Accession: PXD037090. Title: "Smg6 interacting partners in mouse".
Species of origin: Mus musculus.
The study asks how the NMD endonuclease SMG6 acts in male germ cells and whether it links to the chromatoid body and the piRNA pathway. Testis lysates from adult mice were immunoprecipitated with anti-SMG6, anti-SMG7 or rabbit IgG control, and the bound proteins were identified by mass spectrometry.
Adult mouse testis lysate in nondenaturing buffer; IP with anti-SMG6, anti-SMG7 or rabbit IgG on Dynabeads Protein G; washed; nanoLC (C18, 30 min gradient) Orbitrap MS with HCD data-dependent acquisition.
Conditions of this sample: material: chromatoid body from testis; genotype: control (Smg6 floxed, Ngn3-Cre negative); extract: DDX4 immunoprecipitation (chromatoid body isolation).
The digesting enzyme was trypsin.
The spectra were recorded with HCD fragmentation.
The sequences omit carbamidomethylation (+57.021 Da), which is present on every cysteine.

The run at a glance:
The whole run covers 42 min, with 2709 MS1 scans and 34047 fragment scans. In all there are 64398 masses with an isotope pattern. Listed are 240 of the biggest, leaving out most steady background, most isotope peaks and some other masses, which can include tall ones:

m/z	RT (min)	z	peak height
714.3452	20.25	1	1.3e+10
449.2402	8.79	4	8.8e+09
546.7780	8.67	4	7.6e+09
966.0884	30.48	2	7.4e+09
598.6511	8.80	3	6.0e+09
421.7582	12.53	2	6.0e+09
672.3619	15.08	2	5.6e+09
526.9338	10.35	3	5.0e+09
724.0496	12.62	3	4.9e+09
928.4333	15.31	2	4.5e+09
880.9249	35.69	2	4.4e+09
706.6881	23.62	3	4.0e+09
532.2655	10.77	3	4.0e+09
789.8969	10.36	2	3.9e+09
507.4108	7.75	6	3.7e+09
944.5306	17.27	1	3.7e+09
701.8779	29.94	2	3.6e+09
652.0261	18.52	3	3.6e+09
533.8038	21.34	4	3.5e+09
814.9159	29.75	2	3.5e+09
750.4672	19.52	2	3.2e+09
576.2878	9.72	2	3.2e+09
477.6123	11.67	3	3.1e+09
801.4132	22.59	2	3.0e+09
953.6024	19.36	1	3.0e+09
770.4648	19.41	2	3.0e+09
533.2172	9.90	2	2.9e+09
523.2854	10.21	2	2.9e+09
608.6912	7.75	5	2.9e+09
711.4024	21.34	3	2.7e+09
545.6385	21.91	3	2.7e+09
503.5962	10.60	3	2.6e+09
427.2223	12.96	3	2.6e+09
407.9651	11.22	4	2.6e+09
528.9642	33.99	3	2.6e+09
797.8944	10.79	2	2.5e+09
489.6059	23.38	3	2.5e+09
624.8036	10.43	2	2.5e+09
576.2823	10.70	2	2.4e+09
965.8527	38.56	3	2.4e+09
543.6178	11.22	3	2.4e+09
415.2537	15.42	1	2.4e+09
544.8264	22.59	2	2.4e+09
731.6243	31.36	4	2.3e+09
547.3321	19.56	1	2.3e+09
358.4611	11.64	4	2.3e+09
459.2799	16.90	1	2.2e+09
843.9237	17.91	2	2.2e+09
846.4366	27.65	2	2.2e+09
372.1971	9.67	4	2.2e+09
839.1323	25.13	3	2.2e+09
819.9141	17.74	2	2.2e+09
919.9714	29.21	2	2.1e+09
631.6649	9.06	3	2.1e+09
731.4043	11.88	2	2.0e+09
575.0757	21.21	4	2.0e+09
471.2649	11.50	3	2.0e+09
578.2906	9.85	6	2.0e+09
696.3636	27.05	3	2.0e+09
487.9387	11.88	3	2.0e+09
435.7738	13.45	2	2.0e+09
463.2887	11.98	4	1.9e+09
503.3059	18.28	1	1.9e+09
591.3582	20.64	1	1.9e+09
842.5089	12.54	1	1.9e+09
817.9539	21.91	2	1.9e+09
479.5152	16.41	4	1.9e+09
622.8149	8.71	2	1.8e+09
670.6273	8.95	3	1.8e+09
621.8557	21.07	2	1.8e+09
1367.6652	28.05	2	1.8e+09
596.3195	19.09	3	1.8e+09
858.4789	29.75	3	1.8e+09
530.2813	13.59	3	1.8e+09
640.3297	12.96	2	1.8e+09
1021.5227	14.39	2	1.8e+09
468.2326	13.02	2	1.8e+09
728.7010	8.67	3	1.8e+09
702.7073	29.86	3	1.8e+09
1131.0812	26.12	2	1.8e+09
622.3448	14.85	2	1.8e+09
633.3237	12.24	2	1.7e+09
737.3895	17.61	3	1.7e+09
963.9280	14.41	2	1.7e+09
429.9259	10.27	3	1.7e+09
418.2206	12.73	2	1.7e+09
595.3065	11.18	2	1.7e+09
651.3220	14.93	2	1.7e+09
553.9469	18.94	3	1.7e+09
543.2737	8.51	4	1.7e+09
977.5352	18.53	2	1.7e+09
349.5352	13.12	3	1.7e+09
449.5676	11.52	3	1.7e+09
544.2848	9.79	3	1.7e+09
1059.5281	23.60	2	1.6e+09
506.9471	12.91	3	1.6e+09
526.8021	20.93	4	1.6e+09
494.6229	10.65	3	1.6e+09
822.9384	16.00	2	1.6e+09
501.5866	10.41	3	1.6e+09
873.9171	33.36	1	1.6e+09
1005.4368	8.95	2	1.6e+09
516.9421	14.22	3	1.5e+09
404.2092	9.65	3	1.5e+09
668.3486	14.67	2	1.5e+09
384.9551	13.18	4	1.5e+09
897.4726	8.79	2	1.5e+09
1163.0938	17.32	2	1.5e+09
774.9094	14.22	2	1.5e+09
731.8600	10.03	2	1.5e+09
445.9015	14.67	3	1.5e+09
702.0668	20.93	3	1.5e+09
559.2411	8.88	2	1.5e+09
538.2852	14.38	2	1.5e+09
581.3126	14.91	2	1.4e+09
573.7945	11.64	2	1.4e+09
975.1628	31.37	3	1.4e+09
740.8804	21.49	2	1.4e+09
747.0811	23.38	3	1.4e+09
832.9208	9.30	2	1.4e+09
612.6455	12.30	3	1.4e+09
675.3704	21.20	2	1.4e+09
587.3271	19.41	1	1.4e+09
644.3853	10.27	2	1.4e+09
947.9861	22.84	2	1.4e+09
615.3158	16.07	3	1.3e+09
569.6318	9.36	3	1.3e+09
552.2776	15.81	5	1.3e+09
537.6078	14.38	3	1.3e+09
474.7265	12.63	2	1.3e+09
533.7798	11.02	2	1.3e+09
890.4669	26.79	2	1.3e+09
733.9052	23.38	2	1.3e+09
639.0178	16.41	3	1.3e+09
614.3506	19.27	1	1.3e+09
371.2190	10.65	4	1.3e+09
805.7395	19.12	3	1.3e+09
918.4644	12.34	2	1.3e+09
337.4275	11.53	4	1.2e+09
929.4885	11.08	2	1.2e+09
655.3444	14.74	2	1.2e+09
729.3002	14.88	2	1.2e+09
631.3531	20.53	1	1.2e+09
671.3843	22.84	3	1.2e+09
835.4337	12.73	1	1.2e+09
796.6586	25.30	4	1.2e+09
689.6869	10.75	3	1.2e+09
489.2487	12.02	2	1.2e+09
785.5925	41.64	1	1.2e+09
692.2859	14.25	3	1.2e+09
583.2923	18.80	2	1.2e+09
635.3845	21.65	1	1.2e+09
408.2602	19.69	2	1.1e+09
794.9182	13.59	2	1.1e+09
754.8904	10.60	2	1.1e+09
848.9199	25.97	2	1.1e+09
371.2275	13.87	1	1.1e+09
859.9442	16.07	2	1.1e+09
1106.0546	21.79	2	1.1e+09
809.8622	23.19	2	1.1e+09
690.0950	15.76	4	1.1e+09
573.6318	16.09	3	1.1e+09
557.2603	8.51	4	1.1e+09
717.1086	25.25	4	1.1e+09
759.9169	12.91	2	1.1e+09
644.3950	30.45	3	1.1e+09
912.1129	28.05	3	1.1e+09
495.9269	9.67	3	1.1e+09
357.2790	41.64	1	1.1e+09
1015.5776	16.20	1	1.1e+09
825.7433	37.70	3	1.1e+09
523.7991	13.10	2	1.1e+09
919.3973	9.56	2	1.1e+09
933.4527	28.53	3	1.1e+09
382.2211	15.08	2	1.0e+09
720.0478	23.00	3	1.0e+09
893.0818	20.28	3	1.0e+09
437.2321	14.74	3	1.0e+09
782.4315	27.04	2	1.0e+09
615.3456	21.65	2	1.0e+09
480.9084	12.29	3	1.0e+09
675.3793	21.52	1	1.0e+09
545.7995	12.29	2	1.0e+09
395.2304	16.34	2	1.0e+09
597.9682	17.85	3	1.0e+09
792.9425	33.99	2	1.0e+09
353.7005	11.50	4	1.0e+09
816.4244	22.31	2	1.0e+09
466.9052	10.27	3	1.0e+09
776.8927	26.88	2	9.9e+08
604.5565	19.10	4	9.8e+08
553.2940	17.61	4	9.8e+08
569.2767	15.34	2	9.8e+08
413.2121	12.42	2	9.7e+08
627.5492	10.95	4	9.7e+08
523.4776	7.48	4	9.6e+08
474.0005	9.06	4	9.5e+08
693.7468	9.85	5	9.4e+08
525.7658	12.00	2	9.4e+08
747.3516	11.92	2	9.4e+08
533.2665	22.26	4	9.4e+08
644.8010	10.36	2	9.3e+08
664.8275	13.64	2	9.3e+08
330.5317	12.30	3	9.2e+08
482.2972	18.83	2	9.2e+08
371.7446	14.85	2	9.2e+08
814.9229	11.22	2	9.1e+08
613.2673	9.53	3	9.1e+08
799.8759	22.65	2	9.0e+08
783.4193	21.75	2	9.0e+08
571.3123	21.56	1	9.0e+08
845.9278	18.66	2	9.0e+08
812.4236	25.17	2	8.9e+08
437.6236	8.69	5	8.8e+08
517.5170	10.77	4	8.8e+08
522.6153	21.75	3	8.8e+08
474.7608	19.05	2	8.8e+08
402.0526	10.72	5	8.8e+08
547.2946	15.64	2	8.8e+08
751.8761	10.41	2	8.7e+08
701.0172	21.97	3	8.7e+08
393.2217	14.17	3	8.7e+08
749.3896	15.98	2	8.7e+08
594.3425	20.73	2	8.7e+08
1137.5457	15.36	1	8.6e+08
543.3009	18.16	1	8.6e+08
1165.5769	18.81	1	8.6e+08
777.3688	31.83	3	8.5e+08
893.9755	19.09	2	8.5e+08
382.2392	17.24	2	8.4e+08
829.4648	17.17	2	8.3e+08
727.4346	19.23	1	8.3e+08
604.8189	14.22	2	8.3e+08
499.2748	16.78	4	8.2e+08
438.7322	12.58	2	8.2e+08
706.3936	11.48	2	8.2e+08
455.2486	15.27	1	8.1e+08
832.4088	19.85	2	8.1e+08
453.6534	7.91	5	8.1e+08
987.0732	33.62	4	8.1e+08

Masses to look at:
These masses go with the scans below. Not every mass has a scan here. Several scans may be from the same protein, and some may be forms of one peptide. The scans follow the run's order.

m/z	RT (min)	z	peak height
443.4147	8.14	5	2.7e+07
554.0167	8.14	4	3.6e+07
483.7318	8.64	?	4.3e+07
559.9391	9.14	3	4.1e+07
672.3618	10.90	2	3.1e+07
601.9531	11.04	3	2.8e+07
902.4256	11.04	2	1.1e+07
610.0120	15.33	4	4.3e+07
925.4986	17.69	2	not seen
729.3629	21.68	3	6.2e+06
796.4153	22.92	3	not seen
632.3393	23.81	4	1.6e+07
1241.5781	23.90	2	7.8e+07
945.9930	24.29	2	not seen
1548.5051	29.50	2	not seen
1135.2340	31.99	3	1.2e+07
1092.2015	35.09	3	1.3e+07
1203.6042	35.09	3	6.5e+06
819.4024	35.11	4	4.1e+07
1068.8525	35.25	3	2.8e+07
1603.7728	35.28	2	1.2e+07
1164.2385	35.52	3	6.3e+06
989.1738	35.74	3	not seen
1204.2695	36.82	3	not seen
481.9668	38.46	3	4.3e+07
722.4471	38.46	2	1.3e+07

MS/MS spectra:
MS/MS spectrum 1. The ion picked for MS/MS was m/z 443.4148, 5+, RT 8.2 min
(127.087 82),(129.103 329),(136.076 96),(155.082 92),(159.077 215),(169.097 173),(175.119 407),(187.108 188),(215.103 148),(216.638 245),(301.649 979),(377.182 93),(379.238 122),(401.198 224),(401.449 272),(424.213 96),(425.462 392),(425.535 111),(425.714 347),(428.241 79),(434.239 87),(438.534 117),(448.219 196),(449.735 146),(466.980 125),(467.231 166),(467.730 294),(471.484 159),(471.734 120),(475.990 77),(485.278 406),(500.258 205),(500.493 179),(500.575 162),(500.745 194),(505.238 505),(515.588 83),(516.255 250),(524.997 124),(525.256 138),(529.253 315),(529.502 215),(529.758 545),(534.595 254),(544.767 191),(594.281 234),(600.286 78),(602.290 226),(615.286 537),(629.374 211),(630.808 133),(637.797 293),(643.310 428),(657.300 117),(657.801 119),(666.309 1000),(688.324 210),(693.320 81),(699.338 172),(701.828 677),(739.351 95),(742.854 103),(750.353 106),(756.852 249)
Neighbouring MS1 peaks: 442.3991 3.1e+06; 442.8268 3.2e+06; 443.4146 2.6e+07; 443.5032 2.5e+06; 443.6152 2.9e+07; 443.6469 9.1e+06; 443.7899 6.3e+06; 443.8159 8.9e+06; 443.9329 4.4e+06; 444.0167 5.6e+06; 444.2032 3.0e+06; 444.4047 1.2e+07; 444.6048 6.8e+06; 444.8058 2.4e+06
Proposed peptide: VDANRTGPAGSEYRHPGASDR (confident)
Source protein: Pleiotropic regulator 1 (Plrg1, Q922V4)
Labelled peaks:
  175.119 y1
  377.182 y3
  448.219 y4
  505.238 y5
  602.290 y6
  301.649 y6++
  739.351 y7
  529.758 y9++
  594.281 y10++
  637.797 y11++
  425.535 y11+++
  666.309 y12++
  701.828 y13++
  750.353 y14++
  500.575 y14+++
  643.310 y18+++
  215.103 b2
  657.300 y12-H2O++
  657.801 y12-NH3++
  693.320 y13-NH3++
  187.108 a2
  127.087 internal-GP-CO
  155.082 internal-GP
  159.077 internal-TG
  169.097 internal-PA
  136.076 immonium Y

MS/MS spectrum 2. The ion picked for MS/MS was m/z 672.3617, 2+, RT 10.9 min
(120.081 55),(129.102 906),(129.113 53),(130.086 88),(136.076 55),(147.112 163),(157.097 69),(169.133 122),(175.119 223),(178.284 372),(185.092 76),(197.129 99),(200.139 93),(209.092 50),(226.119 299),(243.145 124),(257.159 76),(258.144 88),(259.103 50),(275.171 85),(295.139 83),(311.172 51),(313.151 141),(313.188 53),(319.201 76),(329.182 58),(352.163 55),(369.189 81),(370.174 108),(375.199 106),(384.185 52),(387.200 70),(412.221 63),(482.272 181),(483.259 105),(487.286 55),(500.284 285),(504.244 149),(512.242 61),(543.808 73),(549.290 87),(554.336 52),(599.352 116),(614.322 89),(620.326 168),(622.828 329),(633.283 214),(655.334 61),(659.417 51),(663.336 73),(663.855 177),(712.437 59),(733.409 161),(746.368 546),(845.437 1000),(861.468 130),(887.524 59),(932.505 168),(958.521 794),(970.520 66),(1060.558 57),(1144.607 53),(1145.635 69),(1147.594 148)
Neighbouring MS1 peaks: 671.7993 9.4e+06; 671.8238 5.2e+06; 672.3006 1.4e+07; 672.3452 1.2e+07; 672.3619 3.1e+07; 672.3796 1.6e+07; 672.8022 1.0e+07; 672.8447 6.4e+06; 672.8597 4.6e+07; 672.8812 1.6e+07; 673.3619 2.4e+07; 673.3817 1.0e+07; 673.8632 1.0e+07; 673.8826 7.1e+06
Proposed peptide: VPSQAQLATETAK (confident)
Source protein: IQ domain-containing protein N (Iqcn, A0A1D5RMD1)
Labelled peaks:
  147.112 y1
  319.201 y3
  549.290 y5
  620.326 y6
  733.409 y7
  861.468 y8
  932.505 y9
  1060.558 y10
  1147.594 y11
  622.828 y12++
  197.129 b2
  412.221 b4
  483.259 b5
  129.102 y1-H2O
  130.086 y1-NH3
  200.139 y2-H2O
  614.322 y12-NH3++
  169.133 a2
  663.855 prec-NH3++
  295.139 internal-PSQ-H2O
  313.151 internal-PSQ
  313.188 internal-AQL
  384.185 internal-PSQA
Probably mixed in: GSNKLVIEEAER (2+), giving y1 175.119, b3 259.103, y3 375.199, b4 387.200, b5 500.284, y4 504.244, b6 599.352, y5 633.283, b7 712.437, y6 746.368, y7 845.437, y8 958.521, b9 970.520

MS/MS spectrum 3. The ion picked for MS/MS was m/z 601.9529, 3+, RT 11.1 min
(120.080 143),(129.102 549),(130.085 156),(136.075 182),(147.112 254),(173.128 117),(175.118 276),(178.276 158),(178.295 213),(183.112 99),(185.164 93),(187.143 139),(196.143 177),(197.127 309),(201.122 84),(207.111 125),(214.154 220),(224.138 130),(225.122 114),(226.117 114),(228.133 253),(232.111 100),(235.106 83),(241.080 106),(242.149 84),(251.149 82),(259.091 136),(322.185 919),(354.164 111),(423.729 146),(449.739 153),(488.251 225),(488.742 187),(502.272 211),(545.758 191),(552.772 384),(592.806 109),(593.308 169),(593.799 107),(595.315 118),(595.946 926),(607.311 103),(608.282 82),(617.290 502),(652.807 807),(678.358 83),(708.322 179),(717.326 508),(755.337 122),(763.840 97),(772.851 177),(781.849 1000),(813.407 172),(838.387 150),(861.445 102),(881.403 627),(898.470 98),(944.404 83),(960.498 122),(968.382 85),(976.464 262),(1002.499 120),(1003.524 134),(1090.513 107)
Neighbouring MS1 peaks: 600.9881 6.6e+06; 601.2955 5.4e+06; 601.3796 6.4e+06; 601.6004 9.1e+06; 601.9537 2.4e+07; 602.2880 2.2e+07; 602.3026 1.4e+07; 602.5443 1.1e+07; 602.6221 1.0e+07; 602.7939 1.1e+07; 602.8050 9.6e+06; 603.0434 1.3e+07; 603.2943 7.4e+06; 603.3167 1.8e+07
Proposed peptide: QLEEAEEEATRANASR (confident)
Source protein: Myosin-10 (Myh10, Q61879)
Labelled peaks:
  175.118 y1
  423.729 y8++
  488.251 y9++
  552.772 y10++
  617.290 y11++
  652.807 y12++
  717.326 y13++
  781.849 y14++
  838.387 y15++
  242.149 b2
  608.282 y11-H2O++
  708.322 y13-H2O++
  772.851 y14-H2O++
  224.138 b2-H2O
  225.122 b2-NH3
  354.164 b3-NH3
  214.154 a2
  595.946 prec-H2O+++
  241.080 internal-EE-H2O
  259.091 internal-EE

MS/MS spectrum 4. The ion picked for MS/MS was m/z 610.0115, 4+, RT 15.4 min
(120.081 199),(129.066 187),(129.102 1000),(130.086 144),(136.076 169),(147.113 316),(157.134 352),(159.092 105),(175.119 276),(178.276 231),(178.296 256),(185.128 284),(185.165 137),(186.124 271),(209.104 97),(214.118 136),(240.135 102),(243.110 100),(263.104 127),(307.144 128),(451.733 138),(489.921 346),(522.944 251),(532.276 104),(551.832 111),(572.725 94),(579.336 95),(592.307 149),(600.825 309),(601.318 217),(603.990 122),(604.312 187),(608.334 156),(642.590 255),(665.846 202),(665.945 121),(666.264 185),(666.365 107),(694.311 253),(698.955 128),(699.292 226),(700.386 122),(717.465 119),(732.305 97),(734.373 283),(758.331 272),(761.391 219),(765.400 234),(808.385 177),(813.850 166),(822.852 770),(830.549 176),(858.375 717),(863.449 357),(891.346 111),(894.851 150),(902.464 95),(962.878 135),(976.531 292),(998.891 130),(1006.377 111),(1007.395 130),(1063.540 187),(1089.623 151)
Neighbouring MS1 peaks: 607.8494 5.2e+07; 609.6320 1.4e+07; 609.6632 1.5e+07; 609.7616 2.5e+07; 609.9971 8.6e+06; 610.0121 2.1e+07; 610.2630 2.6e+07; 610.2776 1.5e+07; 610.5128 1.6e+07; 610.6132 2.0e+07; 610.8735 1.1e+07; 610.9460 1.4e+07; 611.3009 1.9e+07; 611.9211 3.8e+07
Proposed peptide: unidentified

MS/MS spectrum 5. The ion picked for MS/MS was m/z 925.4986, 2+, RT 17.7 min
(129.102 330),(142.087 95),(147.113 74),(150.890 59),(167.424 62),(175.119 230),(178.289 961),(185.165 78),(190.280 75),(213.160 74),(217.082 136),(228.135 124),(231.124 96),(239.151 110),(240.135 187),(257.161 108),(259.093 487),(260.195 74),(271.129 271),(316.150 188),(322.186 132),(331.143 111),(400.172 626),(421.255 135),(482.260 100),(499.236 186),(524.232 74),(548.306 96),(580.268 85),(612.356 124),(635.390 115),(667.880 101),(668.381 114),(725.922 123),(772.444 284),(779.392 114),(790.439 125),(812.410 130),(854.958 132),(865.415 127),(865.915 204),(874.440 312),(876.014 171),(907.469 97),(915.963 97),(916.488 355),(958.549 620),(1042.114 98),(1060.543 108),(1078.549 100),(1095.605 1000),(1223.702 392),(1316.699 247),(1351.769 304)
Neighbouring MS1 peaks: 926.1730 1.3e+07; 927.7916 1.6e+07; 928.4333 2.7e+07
Proposed peptide: [+42.0106]-VEEVQKHSVHTLVFR (confident)
Source protein: Pleiotropic regulator 1 (Plrg1, Q922V4)
Labelled peaks:
  175.119 y1
  322.186 y2
  421.255 y3
  635.390 y5
  772.444 y6
  958.549 y8
  1095.605 y9
  548.306 y9++
  1223.702 y10
  612.356 y10++
  1351.769 y11
  725.922 y12++
  790.439 y13++
  854.958 y14++
  142.087 b1
  271.129 b2
  400.172 b3
  499.236 b4
  1078.549 b9
  667.880 y11-NH3++
  874.440 b7-H2O
  1060.543 b9-H2O
  916.488 prec-H2O++
  185.165 internal-LV-CO
  213.160 internal-LV
  228.135 internal-VQ
  257.161 internal-QK
  259.093 internal-EE
  668.381 y11-NH3++ isotope

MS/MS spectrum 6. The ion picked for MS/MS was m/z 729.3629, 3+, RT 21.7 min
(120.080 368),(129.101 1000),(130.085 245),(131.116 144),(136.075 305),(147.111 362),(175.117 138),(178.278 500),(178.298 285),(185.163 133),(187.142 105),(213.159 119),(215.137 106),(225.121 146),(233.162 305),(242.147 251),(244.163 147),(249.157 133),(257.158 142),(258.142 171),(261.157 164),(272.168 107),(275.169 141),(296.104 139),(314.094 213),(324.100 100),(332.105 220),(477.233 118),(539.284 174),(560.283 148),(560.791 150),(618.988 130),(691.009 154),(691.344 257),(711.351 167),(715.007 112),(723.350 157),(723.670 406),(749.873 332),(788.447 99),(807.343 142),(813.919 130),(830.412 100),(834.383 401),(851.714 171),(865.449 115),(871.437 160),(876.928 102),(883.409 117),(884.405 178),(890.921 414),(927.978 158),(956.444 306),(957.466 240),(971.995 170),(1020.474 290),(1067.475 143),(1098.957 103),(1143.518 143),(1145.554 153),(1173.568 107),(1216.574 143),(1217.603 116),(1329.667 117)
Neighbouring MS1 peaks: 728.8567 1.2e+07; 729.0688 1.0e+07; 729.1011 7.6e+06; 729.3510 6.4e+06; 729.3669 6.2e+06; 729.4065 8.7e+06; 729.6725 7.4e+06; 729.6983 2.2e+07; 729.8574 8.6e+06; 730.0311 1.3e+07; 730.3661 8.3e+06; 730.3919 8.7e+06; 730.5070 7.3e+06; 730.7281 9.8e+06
Proposed peptide: DSELDKHLESRVEEIMQK (probable)
Source protein: Protein phosphatase 1B (Ppm1b, P36993)
Labelled peaks:
  147.111 y1
  275.169 y2
  560.283 y9++
  749.873 y12++
  813.919 y13++
  871.437 y14++
  927.978 y15++
  618.988 y15+++
  691.009 y17+++
  332.105 b3
  1067.475 b9
  834.383 b14++
  890.921 b15++
  956.444 b16++
  1020.474 b17++
  129.101 y1-H2O
  130.085 y1-NH3
  257.158 y2-H2O
  258.142 y2-NH3
  314.094 b3-H2O
  807.343 b7-H2O
  723.350 prec-H2O+++
  723.670 prec-NH3+++
  691.344 y17+++ isotope

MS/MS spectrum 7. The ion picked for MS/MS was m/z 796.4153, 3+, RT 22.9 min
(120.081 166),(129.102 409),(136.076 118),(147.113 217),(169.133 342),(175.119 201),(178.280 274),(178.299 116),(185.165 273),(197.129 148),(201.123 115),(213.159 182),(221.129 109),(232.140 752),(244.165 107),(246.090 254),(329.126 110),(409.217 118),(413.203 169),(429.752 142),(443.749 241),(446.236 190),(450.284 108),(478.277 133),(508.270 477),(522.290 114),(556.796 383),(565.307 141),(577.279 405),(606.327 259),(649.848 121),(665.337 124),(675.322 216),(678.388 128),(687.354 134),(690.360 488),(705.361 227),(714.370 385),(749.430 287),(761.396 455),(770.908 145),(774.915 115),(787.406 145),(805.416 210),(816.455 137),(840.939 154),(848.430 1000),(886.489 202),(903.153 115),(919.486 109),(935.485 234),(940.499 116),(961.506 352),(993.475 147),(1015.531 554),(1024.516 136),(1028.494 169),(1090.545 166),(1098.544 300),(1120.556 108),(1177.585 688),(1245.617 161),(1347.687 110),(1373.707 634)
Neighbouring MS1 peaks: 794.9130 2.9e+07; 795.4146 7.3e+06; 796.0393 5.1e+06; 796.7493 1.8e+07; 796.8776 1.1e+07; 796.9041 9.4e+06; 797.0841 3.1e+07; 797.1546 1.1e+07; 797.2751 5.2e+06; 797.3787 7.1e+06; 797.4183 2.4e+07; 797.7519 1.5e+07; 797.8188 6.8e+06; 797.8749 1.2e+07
Proposed peptide: LDYGQHVVAGTPGRVFDMIRR (unlikely) or APRAHGAPQQPGVTQLSQATDTR (unlikely)
Labelled peaks (top candidate):
  175.119 y1
  690.360 y5
  919.486 y7-NH3
  961.506 y17-NH3++
  840.939 b16-NH3++
  1098.544 b20-NH3++
  201.123 a2
  120.081 immonium F
  136.076 immonium Y
Probably mixed in: VLQHSLAHEPVSELSALMVDGR (3+), giving b2 213.159, y2 232.140, y4 446.236, b4 478.277, b5 565.307, y5 577.279, b7 749.430, y7 761.396, y8 848.430, b8 886.489, b9 1015.531, y11 1177.585, y13 1373.707

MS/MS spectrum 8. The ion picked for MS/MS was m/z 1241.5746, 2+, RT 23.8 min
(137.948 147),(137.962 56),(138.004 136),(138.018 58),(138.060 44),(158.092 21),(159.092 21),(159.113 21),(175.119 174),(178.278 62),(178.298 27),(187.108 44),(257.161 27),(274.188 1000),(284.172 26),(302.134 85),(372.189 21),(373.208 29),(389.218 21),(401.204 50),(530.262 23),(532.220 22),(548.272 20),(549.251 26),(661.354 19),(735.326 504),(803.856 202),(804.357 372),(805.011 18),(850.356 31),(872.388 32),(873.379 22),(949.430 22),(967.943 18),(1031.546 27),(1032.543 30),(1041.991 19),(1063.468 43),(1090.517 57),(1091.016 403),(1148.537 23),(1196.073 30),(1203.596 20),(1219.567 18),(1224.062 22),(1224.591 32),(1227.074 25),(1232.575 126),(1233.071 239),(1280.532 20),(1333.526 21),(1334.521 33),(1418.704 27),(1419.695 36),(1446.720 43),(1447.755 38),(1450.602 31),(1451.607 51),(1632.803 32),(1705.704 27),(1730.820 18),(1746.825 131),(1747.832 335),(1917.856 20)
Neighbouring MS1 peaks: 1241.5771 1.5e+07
Proposed peptide: none found
Part of the spectrum fits: SVDVFLVDRGNSENVDWCDVR (2+), giving y1 175.119, b2 187.108, y2 274.188, b3 302.134, b4 401.204, b5 548.272, b6 661.354, y5 735.326, y6 850.356, b9 1031.546, y8 1063.468, y12 1450.602, b16 1746.825

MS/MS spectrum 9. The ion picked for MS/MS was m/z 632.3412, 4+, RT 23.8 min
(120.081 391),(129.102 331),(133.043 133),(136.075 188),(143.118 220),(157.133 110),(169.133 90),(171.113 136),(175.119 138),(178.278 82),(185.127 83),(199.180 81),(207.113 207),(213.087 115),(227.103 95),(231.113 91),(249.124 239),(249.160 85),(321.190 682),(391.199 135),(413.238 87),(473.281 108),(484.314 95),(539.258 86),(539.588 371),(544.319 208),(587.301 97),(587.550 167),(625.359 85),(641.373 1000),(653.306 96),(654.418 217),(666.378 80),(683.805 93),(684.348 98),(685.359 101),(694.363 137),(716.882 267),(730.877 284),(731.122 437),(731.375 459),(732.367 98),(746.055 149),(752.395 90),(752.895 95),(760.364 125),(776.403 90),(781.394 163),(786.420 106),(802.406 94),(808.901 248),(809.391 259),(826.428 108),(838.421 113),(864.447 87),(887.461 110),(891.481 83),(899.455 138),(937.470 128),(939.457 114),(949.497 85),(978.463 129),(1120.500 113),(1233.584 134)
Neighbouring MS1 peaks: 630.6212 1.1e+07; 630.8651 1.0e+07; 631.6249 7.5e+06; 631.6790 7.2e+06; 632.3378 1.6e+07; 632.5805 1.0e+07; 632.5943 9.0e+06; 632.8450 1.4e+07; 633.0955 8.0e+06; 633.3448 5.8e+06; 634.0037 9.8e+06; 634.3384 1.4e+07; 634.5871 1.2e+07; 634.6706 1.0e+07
Proposed peptide: ALPHFGAPVMKVPLQTGPGFTMTK isolated at M+1 (probable)
Source protein: IQ domain-containing protein N (Iqcn, A0A1D5RMD1)
Labelled peaks:
  684.348 y6
  781.394 y7
  391.199 y7++
  838.421 y8
  939.457 y9
  185.127 b2
  694.363 b7
  129.102 y1-H2O
  157.133 a2
  120.081 immonium F

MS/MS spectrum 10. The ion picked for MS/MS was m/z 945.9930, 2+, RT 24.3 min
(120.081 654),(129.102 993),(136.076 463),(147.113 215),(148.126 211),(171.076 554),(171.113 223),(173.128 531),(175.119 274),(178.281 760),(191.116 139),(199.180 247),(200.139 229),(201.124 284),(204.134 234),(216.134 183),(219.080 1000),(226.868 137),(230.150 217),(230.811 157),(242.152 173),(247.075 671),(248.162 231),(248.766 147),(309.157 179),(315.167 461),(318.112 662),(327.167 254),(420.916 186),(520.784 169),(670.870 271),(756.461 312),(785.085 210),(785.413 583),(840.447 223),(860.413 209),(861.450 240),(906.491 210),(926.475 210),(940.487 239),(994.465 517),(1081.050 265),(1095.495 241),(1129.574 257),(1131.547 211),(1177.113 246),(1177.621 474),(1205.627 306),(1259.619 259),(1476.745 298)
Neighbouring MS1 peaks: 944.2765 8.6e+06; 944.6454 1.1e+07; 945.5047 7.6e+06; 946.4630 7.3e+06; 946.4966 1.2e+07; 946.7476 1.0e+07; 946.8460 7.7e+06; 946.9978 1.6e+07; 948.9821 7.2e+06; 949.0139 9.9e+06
Proposed peptide: not identified

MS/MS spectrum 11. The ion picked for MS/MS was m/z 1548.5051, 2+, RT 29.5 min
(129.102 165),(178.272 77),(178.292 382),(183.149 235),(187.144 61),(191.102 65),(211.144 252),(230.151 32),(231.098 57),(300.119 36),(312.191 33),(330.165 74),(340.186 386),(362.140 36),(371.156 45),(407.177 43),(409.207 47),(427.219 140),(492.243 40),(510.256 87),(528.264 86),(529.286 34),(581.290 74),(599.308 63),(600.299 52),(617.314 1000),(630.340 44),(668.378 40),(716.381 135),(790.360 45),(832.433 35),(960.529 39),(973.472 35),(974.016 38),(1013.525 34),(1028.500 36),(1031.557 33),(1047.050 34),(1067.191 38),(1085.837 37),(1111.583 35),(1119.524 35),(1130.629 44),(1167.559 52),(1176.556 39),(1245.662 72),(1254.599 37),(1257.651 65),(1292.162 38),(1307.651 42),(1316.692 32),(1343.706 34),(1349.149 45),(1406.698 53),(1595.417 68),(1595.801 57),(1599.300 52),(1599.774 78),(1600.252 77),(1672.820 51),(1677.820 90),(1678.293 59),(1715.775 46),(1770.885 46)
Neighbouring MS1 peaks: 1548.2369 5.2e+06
Proposed peptide: not identified

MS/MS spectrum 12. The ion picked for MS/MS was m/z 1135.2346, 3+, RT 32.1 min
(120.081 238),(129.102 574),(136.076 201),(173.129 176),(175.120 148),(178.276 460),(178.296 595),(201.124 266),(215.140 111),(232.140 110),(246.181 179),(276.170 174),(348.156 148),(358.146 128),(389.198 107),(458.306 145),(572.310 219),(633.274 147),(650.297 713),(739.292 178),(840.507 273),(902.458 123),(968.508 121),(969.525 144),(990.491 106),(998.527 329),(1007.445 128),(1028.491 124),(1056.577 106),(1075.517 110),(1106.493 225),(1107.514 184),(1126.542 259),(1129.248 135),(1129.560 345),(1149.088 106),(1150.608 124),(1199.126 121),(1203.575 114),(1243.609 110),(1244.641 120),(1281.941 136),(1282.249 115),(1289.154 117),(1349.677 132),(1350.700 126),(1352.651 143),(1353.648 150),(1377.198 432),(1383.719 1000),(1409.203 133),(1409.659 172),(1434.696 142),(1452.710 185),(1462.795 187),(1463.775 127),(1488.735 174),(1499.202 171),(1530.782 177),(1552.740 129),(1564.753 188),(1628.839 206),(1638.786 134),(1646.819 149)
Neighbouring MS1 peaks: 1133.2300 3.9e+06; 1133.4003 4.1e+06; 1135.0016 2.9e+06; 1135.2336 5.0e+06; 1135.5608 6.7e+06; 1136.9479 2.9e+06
Proposed peptide: KFMQDPMEVFVDDETKLTLHGLQQYYVK isolated at M+1 (probable)
Source protein: ATP-dependent RNA helicase DDX39A (Ddx39a, Q8VDW0)
Labelled peaks:
  246.181 y2
  572.310 y4
  998.527 y8
  1462.795 y12
  968.508 y16++
  1149.088 y19++
  1377.198 y23++
  1434.696 y24++
  276.170 b2
  650.297 b5
  1007.445 b8
  1106.493 b9
  1352.651 b11
  129.102 y1-H2O
  389.198 b3-H2O
  633.274 b5-NH3
  1488.735 b25-H2O++
  358.146 internal-PME
  120.081 immonium F
  136.076 immonium Y
  1353.648 b11 isotope

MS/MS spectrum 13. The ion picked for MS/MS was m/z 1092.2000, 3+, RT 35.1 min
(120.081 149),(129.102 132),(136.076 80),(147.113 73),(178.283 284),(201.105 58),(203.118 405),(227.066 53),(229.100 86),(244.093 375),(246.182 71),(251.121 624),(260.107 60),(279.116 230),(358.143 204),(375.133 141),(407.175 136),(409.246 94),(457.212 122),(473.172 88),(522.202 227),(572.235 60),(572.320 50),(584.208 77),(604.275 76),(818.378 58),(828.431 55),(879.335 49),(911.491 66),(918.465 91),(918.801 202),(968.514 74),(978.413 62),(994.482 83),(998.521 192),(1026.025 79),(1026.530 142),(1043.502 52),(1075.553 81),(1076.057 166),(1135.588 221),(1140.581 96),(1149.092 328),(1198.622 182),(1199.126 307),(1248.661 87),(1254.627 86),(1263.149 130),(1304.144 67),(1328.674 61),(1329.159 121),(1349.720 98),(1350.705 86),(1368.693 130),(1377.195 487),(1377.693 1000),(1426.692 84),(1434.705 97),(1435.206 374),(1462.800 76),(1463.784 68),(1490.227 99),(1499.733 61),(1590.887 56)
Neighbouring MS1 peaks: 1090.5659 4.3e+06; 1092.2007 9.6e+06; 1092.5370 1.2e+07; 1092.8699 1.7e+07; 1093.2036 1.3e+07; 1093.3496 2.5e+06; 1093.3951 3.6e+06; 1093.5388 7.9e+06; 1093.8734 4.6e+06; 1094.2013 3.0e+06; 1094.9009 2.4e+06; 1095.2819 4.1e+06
Proposed peptide: FMQDPMEVFVDDETKLTLHGLQQYYVK (confident)
Source protein: ATP-dependent RNA helicase DDX39A (Ddx39a, Q8VDW0)
Labelled peaks:
  147.113 y1
  246.182 y2
  409.246 y3
  828.431 y6
  998.521 y8
  1135.588 y9
  1248.661 y10
  1349.720 y11
  1462.800 y12
  1590.887 y13
  968.514 y16++
  1026.025 y17++
  1075.553 y18++
  1149.092 y19++
  1198.622 y20++
  1263.149 y21++
  1328.674 y22++
  1377.195 y23++
  1434.705 y24++
  279.116 b2
  407.175 b3
  522.202 b4
  879.335 b7
  978.413 b8
  129.102 y1-H2O
  1140.581 y19-NH3++
  1254.627 y21-NH3++
  1368.693 y23-NH3++
  1490.227 y25-NH3++
  251.121 a2
  201.105 internal-PM-CO
  229.100 internal-PM
  244.093 internal-QD
  260.107 internal-MQ
  358.143 internal-PME
  375.133 internal-MQD
  457.212 internal-PMEV
  473.172 internal-DPME
  120.081 immonium F
  136.076 immonium Y
  1026.530 y17++ isotope
  1076.057 y18++ isotope
  1199.126 y20++ isotope
  1377.693 y23++ isotope

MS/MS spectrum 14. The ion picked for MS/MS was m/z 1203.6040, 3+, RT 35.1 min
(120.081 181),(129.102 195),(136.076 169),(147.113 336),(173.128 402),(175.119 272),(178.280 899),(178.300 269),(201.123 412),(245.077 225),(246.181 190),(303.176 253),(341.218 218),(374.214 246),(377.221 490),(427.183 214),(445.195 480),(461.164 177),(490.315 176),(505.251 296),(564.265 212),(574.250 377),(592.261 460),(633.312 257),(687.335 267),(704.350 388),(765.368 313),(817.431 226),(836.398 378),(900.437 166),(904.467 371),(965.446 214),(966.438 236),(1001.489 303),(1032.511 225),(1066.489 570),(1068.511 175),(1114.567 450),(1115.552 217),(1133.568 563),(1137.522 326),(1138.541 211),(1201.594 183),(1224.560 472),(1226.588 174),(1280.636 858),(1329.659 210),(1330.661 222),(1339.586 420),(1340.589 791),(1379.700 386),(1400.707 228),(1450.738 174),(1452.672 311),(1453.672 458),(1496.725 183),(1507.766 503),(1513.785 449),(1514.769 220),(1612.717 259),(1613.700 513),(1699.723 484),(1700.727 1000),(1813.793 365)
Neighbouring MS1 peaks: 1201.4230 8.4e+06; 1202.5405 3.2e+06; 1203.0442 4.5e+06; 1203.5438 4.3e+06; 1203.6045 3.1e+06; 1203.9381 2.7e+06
Proposed peptide: ALTEEERATLSQALCQGELGAVFTQSLAQMAQR isolated at M+1 (confident)
Source protein: IQ domain-containing protein N (Iqcn, A0A1D5RMD1)
Labelled peaks:
  175.119 y1
  303.176 y2
  374.214 y3
  505.251 y4
  633.312 y5
  704.350 y6
  817.431 y7
  904.467 y8
  1032.511 y9
  1133.568 y10
  1280.636 y11
  1379.700 y12
  1450.738 y13
  1507.766 y14
  900.437 b8
  1001.489 b9
  1114.567 b10
  1201.594 b11
  1329.659 b12
  1400.707 b13
  1513.785 b14
  687.335 y6-NH3
  1115.552 y10-H2O
  341.218 internal-LGAV
  120.081 immonium F
  1330.661 b12 isotope

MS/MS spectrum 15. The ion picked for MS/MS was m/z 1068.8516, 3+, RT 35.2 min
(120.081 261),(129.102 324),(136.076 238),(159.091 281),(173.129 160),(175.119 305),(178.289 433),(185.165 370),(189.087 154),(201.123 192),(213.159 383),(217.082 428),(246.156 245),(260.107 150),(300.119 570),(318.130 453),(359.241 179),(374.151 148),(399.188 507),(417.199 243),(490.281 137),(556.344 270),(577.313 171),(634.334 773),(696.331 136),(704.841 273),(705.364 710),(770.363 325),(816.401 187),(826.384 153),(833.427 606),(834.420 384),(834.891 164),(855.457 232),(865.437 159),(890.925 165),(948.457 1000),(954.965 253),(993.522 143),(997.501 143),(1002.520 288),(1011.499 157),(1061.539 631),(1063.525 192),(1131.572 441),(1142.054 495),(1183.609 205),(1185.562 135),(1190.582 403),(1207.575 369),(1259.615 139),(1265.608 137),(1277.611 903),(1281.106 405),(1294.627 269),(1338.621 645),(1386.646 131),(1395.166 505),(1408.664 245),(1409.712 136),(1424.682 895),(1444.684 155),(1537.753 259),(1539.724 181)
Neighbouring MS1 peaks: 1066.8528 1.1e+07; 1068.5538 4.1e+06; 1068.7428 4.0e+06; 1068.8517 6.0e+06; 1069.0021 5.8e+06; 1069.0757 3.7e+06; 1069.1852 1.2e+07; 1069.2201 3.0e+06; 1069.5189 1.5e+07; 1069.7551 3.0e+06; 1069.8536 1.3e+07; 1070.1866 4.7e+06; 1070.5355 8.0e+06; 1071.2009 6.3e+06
Proposed peptide: IVEEANKAFEYNMQIFSELDQAGSMLAR (confident)
Source protein: Heme oxygenase 2 (Hmox2, O70252)
Labelled peaks:
  175.119 y1
  246.156 y2
  359.241 y3
  490.281 y4
  577.313 y5
  634.334 y6
  705.364 y7
  833.427 y8
  948.457 y9
  1061.539 y10
  1190.582 y11
  1277.611 y12
  1424.682 y13
  1537.753 y14
  213.159 b2
  855.457 b8
  1002.520 b9
  1131.572 b10
  1294.627 b11
  1408.664 b12
  704.841 b12++
  1539.724 b13
  770.363 b13++
  890.925 b15++
  816.401 y8-NH3
  1259.615 y12-H2O
  696.331 b12-NH3++
  185.165 a2
  189.087 internal-SE-CO
  217.082 internal-SE
  260.107 internal-MQ
  374.151 internal-NMQ
  120.081 immonium F
  136.076 immonium Y

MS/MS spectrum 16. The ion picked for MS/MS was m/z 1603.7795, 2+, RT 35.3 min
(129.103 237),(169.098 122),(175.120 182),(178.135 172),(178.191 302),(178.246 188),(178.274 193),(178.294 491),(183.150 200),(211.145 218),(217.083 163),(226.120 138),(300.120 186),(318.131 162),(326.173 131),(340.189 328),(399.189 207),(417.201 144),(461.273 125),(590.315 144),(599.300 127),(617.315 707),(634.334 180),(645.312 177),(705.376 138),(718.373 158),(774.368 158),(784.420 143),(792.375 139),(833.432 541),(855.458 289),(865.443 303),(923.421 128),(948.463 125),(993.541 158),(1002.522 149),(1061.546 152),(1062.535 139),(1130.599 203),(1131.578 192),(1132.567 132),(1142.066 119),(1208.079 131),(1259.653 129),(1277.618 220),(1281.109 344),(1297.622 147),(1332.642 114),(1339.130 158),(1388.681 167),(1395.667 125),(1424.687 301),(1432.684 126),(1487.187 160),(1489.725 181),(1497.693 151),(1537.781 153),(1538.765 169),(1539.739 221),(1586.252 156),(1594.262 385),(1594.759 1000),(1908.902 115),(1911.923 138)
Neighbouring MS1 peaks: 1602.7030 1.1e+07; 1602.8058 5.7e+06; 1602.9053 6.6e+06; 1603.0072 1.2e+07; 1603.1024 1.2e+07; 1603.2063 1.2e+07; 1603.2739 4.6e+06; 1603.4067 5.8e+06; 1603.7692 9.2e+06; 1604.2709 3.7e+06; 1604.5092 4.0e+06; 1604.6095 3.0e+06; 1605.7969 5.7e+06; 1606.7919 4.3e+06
Proposed peptide: IVEEANKAFEYNMQIFSELDQAGSMLAR isolated at M+2 (likely) or IVEEANKAFEYNMQ[+0.9840]IFSELDQAGSMLAR isolated at M+1 (unlikely) or IVEEANKAFEYN[+0.9840]MQIFSELDQAGSMLAR isolated at M+1 (unlikely)
Source protein: Heme oxygenase 2 (Hmox2, O70252)
Labelled peaks (top candidate):
  175.120 y1
  634.334 y6
  705.376 y7
  833.432 y8
  948.463 y9
  1061.546 y10
  1277.618 y12
  1424.687 y13
  1537.781 y14
  784.420 b7
  855.458 b8
  1002.522 b9
  1131.578 b10
  1539.739 b13
  617.315 y6-NH3
  1594.262 prec-NH3++
  1594.759 prec-NH3++ isotope

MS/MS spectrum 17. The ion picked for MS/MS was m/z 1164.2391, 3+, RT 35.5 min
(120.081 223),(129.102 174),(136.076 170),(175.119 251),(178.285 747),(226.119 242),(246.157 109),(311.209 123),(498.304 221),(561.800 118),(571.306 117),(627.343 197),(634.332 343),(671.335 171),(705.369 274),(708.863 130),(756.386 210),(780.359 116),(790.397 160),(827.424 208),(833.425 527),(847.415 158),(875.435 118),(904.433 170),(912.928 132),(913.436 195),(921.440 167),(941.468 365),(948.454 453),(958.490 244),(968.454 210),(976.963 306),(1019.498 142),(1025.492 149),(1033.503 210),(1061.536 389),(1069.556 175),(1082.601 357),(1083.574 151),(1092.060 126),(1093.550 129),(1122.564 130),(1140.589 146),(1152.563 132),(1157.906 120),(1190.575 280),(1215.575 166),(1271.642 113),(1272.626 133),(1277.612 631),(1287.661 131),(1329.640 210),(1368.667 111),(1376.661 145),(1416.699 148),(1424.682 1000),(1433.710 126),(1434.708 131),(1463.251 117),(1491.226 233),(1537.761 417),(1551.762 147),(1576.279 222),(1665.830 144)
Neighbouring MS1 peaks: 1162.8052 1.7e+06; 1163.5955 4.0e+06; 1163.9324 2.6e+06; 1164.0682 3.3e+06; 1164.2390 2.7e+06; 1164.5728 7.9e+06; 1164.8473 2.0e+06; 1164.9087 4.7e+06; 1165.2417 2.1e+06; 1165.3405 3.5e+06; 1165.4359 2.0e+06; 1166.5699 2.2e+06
Proposed peptide: ERIVEEANKAFEYNMQIFSELDQAGSMLAR isolated at M+1 (probable)
Source protein: Heme oxygenase 2 (Hmox2, O70252)
Labelled peaks:
  175.119 y1
  246.157 y2
  634.332 y6
  705.369 y7
  833.425 y8
  948.454 y9
  1061.536 y10
  1190.575 y11
  1277.612 y12
  1424.682 y13
  1537.761 y14
  1665.830 y15
  498.304 b4
  627.343 b5
  756.386 b6
  827.424 b7
  941.468 b8
  1069.556 b9
  1140.589 b10
  1287.661 b11
  1416.699 b12
  708.863 b12++
  790.397 b13++
  847.415 b14++
  912.928 b15++
  976.963 b16++
  1033.503 b17++
  561.800 b10-H2O++
  968.454 b16-NH3++
  1157.906 prec-H2O+++
  120.081 immonium F
  136.076 immonium Y
  913.436 b15++ isotope

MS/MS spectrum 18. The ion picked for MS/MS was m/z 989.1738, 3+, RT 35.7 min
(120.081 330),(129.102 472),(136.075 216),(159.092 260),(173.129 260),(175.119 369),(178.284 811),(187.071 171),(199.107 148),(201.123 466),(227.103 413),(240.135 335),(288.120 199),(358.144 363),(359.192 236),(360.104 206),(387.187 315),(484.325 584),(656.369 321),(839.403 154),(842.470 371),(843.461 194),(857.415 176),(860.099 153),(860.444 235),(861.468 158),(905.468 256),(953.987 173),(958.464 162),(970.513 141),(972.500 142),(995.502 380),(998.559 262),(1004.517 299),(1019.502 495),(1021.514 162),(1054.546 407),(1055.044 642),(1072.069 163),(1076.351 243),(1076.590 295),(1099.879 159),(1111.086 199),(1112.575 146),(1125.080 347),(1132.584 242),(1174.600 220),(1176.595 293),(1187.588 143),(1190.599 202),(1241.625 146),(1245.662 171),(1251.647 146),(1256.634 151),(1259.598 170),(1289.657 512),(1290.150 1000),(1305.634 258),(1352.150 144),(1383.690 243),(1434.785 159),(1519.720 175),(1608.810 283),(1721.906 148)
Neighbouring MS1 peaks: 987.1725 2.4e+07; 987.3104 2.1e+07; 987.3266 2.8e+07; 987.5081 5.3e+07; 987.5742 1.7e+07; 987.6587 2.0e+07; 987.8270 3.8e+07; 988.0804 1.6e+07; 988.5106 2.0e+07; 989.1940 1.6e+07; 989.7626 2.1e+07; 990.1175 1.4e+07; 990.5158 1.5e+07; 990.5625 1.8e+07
Proposed peptide: VTGEPEMIGTEVISEFLINSEESKVAR isolated at M+1 (probable)
Source protein: Trafficking protein particle complex 8 (Trappc8, A0A286YCX6)
Labelled peaks:
  175.119 y1
  905.468 y8
  1019.502 y9
  1132.584 y10
  1608.810 y14
  1721.906 y15
  1054.546 y19++
  1111.086 y20++
  1176.595 y21++
  1289.657 y23++
  201.123 b2
  387.187 b4
  857.415 b8
  240.135 b3-H2O
  839.403 b8-H2O
  173.129 a2
  359.192 a4
  288.120 internal-TGE
  358.144 internal-PEM
  120.081 immonium F
  1055.044 y19++ isotope
  1290.150 y23++ isotope

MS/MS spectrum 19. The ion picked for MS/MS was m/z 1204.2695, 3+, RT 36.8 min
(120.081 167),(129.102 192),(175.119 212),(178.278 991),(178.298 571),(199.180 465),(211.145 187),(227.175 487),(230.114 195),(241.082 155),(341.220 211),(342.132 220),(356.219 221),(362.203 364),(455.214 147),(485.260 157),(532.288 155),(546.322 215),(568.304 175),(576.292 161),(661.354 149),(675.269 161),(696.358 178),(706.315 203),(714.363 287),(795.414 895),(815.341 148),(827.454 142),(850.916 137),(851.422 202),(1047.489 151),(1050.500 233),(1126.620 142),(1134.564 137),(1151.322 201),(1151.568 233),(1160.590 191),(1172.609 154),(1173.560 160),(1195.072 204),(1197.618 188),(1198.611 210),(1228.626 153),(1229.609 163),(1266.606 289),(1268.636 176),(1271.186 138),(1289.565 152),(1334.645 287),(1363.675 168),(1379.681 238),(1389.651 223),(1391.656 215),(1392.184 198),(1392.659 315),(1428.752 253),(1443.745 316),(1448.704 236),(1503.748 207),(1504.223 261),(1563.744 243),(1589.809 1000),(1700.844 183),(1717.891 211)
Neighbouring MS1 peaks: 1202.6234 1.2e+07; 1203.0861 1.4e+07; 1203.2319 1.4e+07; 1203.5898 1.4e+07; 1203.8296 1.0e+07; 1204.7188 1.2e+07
Proposed peptide: LLEETQLDMSEFDNLLQPIIDTCTKDAISAGK isolated at M+2 (probable)
Source protein: Calcium homeostasis endoplasmic reticulum protein (Cherp, Q8CGZ0)
Labelled peaks:
  362.203 y4
  546.322 y6
  661.354 y7
  1151.568 y11
  576.292 y11++
  1266.606 y12
  1379.681 y13
  1589.809 y15
  795.414 y15++
  1717.891 y16
  1160.590 y21++
  1268.636 y23++
  1391.656 y25++
  227.175 b2
  356.219 b3
  485.260 b4
  714.363 b6
  827.454 b7
  129.102 y1-H2O
  1134.564 y11-NH3
  1700.844 y16-NH3
  850.916 y16-NH3++
  1503.748 y27-NH3++
  568.304 b5-H2O
  696.358 b6-H2O
  199.180 a2
  211.145 internal-PI
  230.114 internal-TQ
  341.220 internal-NLL
  120.081 immonium F
  851.422 y16-NH3++ isotope

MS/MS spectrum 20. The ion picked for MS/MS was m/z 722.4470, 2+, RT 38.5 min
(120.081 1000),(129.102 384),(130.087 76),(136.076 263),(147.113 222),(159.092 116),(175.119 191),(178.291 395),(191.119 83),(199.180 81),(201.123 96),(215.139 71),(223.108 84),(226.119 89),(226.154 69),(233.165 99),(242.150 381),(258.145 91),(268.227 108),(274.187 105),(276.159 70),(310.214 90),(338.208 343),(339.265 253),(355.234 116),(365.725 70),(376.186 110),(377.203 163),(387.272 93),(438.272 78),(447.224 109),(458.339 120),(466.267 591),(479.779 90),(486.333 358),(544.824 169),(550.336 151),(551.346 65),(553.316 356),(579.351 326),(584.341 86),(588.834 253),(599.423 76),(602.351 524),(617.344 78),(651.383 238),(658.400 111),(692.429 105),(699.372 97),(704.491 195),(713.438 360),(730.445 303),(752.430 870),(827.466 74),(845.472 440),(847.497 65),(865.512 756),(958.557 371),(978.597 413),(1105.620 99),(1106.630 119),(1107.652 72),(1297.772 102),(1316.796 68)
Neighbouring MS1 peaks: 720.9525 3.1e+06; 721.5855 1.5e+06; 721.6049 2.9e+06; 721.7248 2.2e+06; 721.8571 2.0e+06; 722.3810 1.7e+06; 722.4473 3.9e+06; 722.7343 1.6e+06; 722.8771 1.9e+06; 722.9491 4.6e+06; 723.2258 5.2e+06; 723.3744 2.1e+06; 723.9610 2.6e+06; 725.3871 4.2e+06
Proposed peptide: [+210.1984]-GAFLDKPKTEK (probable)
Source protein: Protein phosphatase 1B (Ppm1b, P36993)
Labelled peaks:
  147.113 y1
  276.159 y2
  377.203 y3
  602.351 y5
  730.445 y6
  365.725 y6++
  845.472 y7
  958.557 y8
  479.779 y8++
  1105.620 y9
  553.316 y9++
  588.834 y10++
  268.227 b1
  339.265 b2
  486.333 b3
  1297.772 b10
  129.102 y1-H2O
  130.087 y1-NH3
  258.145 y2-H2O
  584.341 y5-H2O
  827.466 y7-H2O
  458.339 a3
  713.438 prec-H2O++
  226.154 internal-KP
  376.186 internal-FLD
  447.224 internal-AFLD
  120.081 immonium F
  1106.630 y9 isotope

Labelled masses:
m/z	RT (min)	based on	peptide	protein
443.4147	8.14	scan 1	VDANRTGPAGSEYRHPGASDR	Plrg1
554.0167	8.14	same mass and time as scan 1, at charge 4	VDANRTGPAGSEYRHPGASDR	Plrg1
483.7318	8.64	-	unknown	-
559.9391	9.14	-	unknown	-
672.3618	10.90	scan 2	VPSQAQLATETAK	Iqcn
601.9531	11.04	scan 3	QLEEAEEEATRANASR	Myh10
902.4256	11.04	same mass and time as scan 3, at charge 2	QLEEAEEEATRANASR	Myh10
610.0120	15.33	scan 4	unknown	-
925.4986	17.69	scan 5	[+42.0106]-VEEVQKHSVHTLVFR	Plrg1
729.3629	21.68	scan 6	DSELDKHLESRVEEIMQK	Ppm1b
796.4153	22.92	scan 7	LDYGQHVVAGTPGRVFDMIRR (only a guess)	-
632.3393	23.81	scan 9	ALPHFGAPVMKVPLQTGPGFTMTK isolated at M+1	Iqcn
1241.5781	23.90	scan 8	unknown	-
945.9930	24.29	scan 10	unknown	-
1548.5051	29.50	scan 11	unknown	-
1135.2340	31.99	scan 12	KFMQDPMEVFVDDETKLTLHGLQQYYVK isolated at M+1	Ddx39a
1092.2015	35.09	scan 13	FMQDPMEVFVDDETKLTLHGLQQYYVK	Ddx39a
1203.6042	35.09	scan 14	ALTEEERATLSQALCQGELGAVFTQSLAQMAQR isolated at M+1	Iqcn
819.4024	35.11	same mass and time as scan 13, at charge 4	FMQDPMEVFVDDETKLTLHGLQQYYVK	Ddx39a
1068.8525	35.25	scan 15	IVEEANKAFEYNMQIFSELDQAGSMLAR	Hmox2
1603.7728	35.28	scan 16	IVEEANKAFEYNMQIFSELDQAGSMLAR isolated at M+2 (uncertain)	Hmox2
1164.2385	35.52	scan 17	ERIVEEANKAFEYNMQIFSELDQAGSMLAR isolated at M+1	Hmox2
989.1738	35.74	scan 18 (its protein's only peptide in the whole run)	VTGEPEMIGTEVISEFLINSEESKVAR isolated at M+1	Trappc8 (rests on one peptide)
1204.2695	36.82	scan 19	LLEETQLDMSEFDNLLQPIIDTCTKDAISAGK isolated at M+2	Cherp
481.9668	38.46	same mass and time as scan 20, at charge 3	[+210.1984]-GAFLDKPKTEK	Ppm1b
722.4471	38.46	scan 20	[+210.1984]-GAFLDKPKTEK	Ppm1b

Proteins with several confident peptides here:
- Scans 1 and 5: 2 peptides of Pleiotropic regulator 1 (Plrg1, Q922V4). These scans cover residues 2-16 and 136-156 of its 513 residues.
- Scans 2, 9 and 14: 3 peptides of IQ domain-containing protein N (Iqcn, A0A1D5RMD1). These scans cover residues 382-405, 798-810 and 1035-1067 of its 1437 residues.
- Scans 6 and 20: 2 peptides of Protein phosphatase 1B (Ppm1b, P36993). These scans cover residues 2-12 and 309-326 of its 390 residues.
- Scans 12 and 13: 2 peptides of ATP-dependent RNA helicase DDX39A (Ddx39a, Q8VDW0). These scans cover residues 240-267 of its 427 residues.
- Scans 15, 16 and 17: 2 peptides of Heme oxygenase 2 (Hmox2, O70252). These scans cover residues 216-245 of its 315 residues.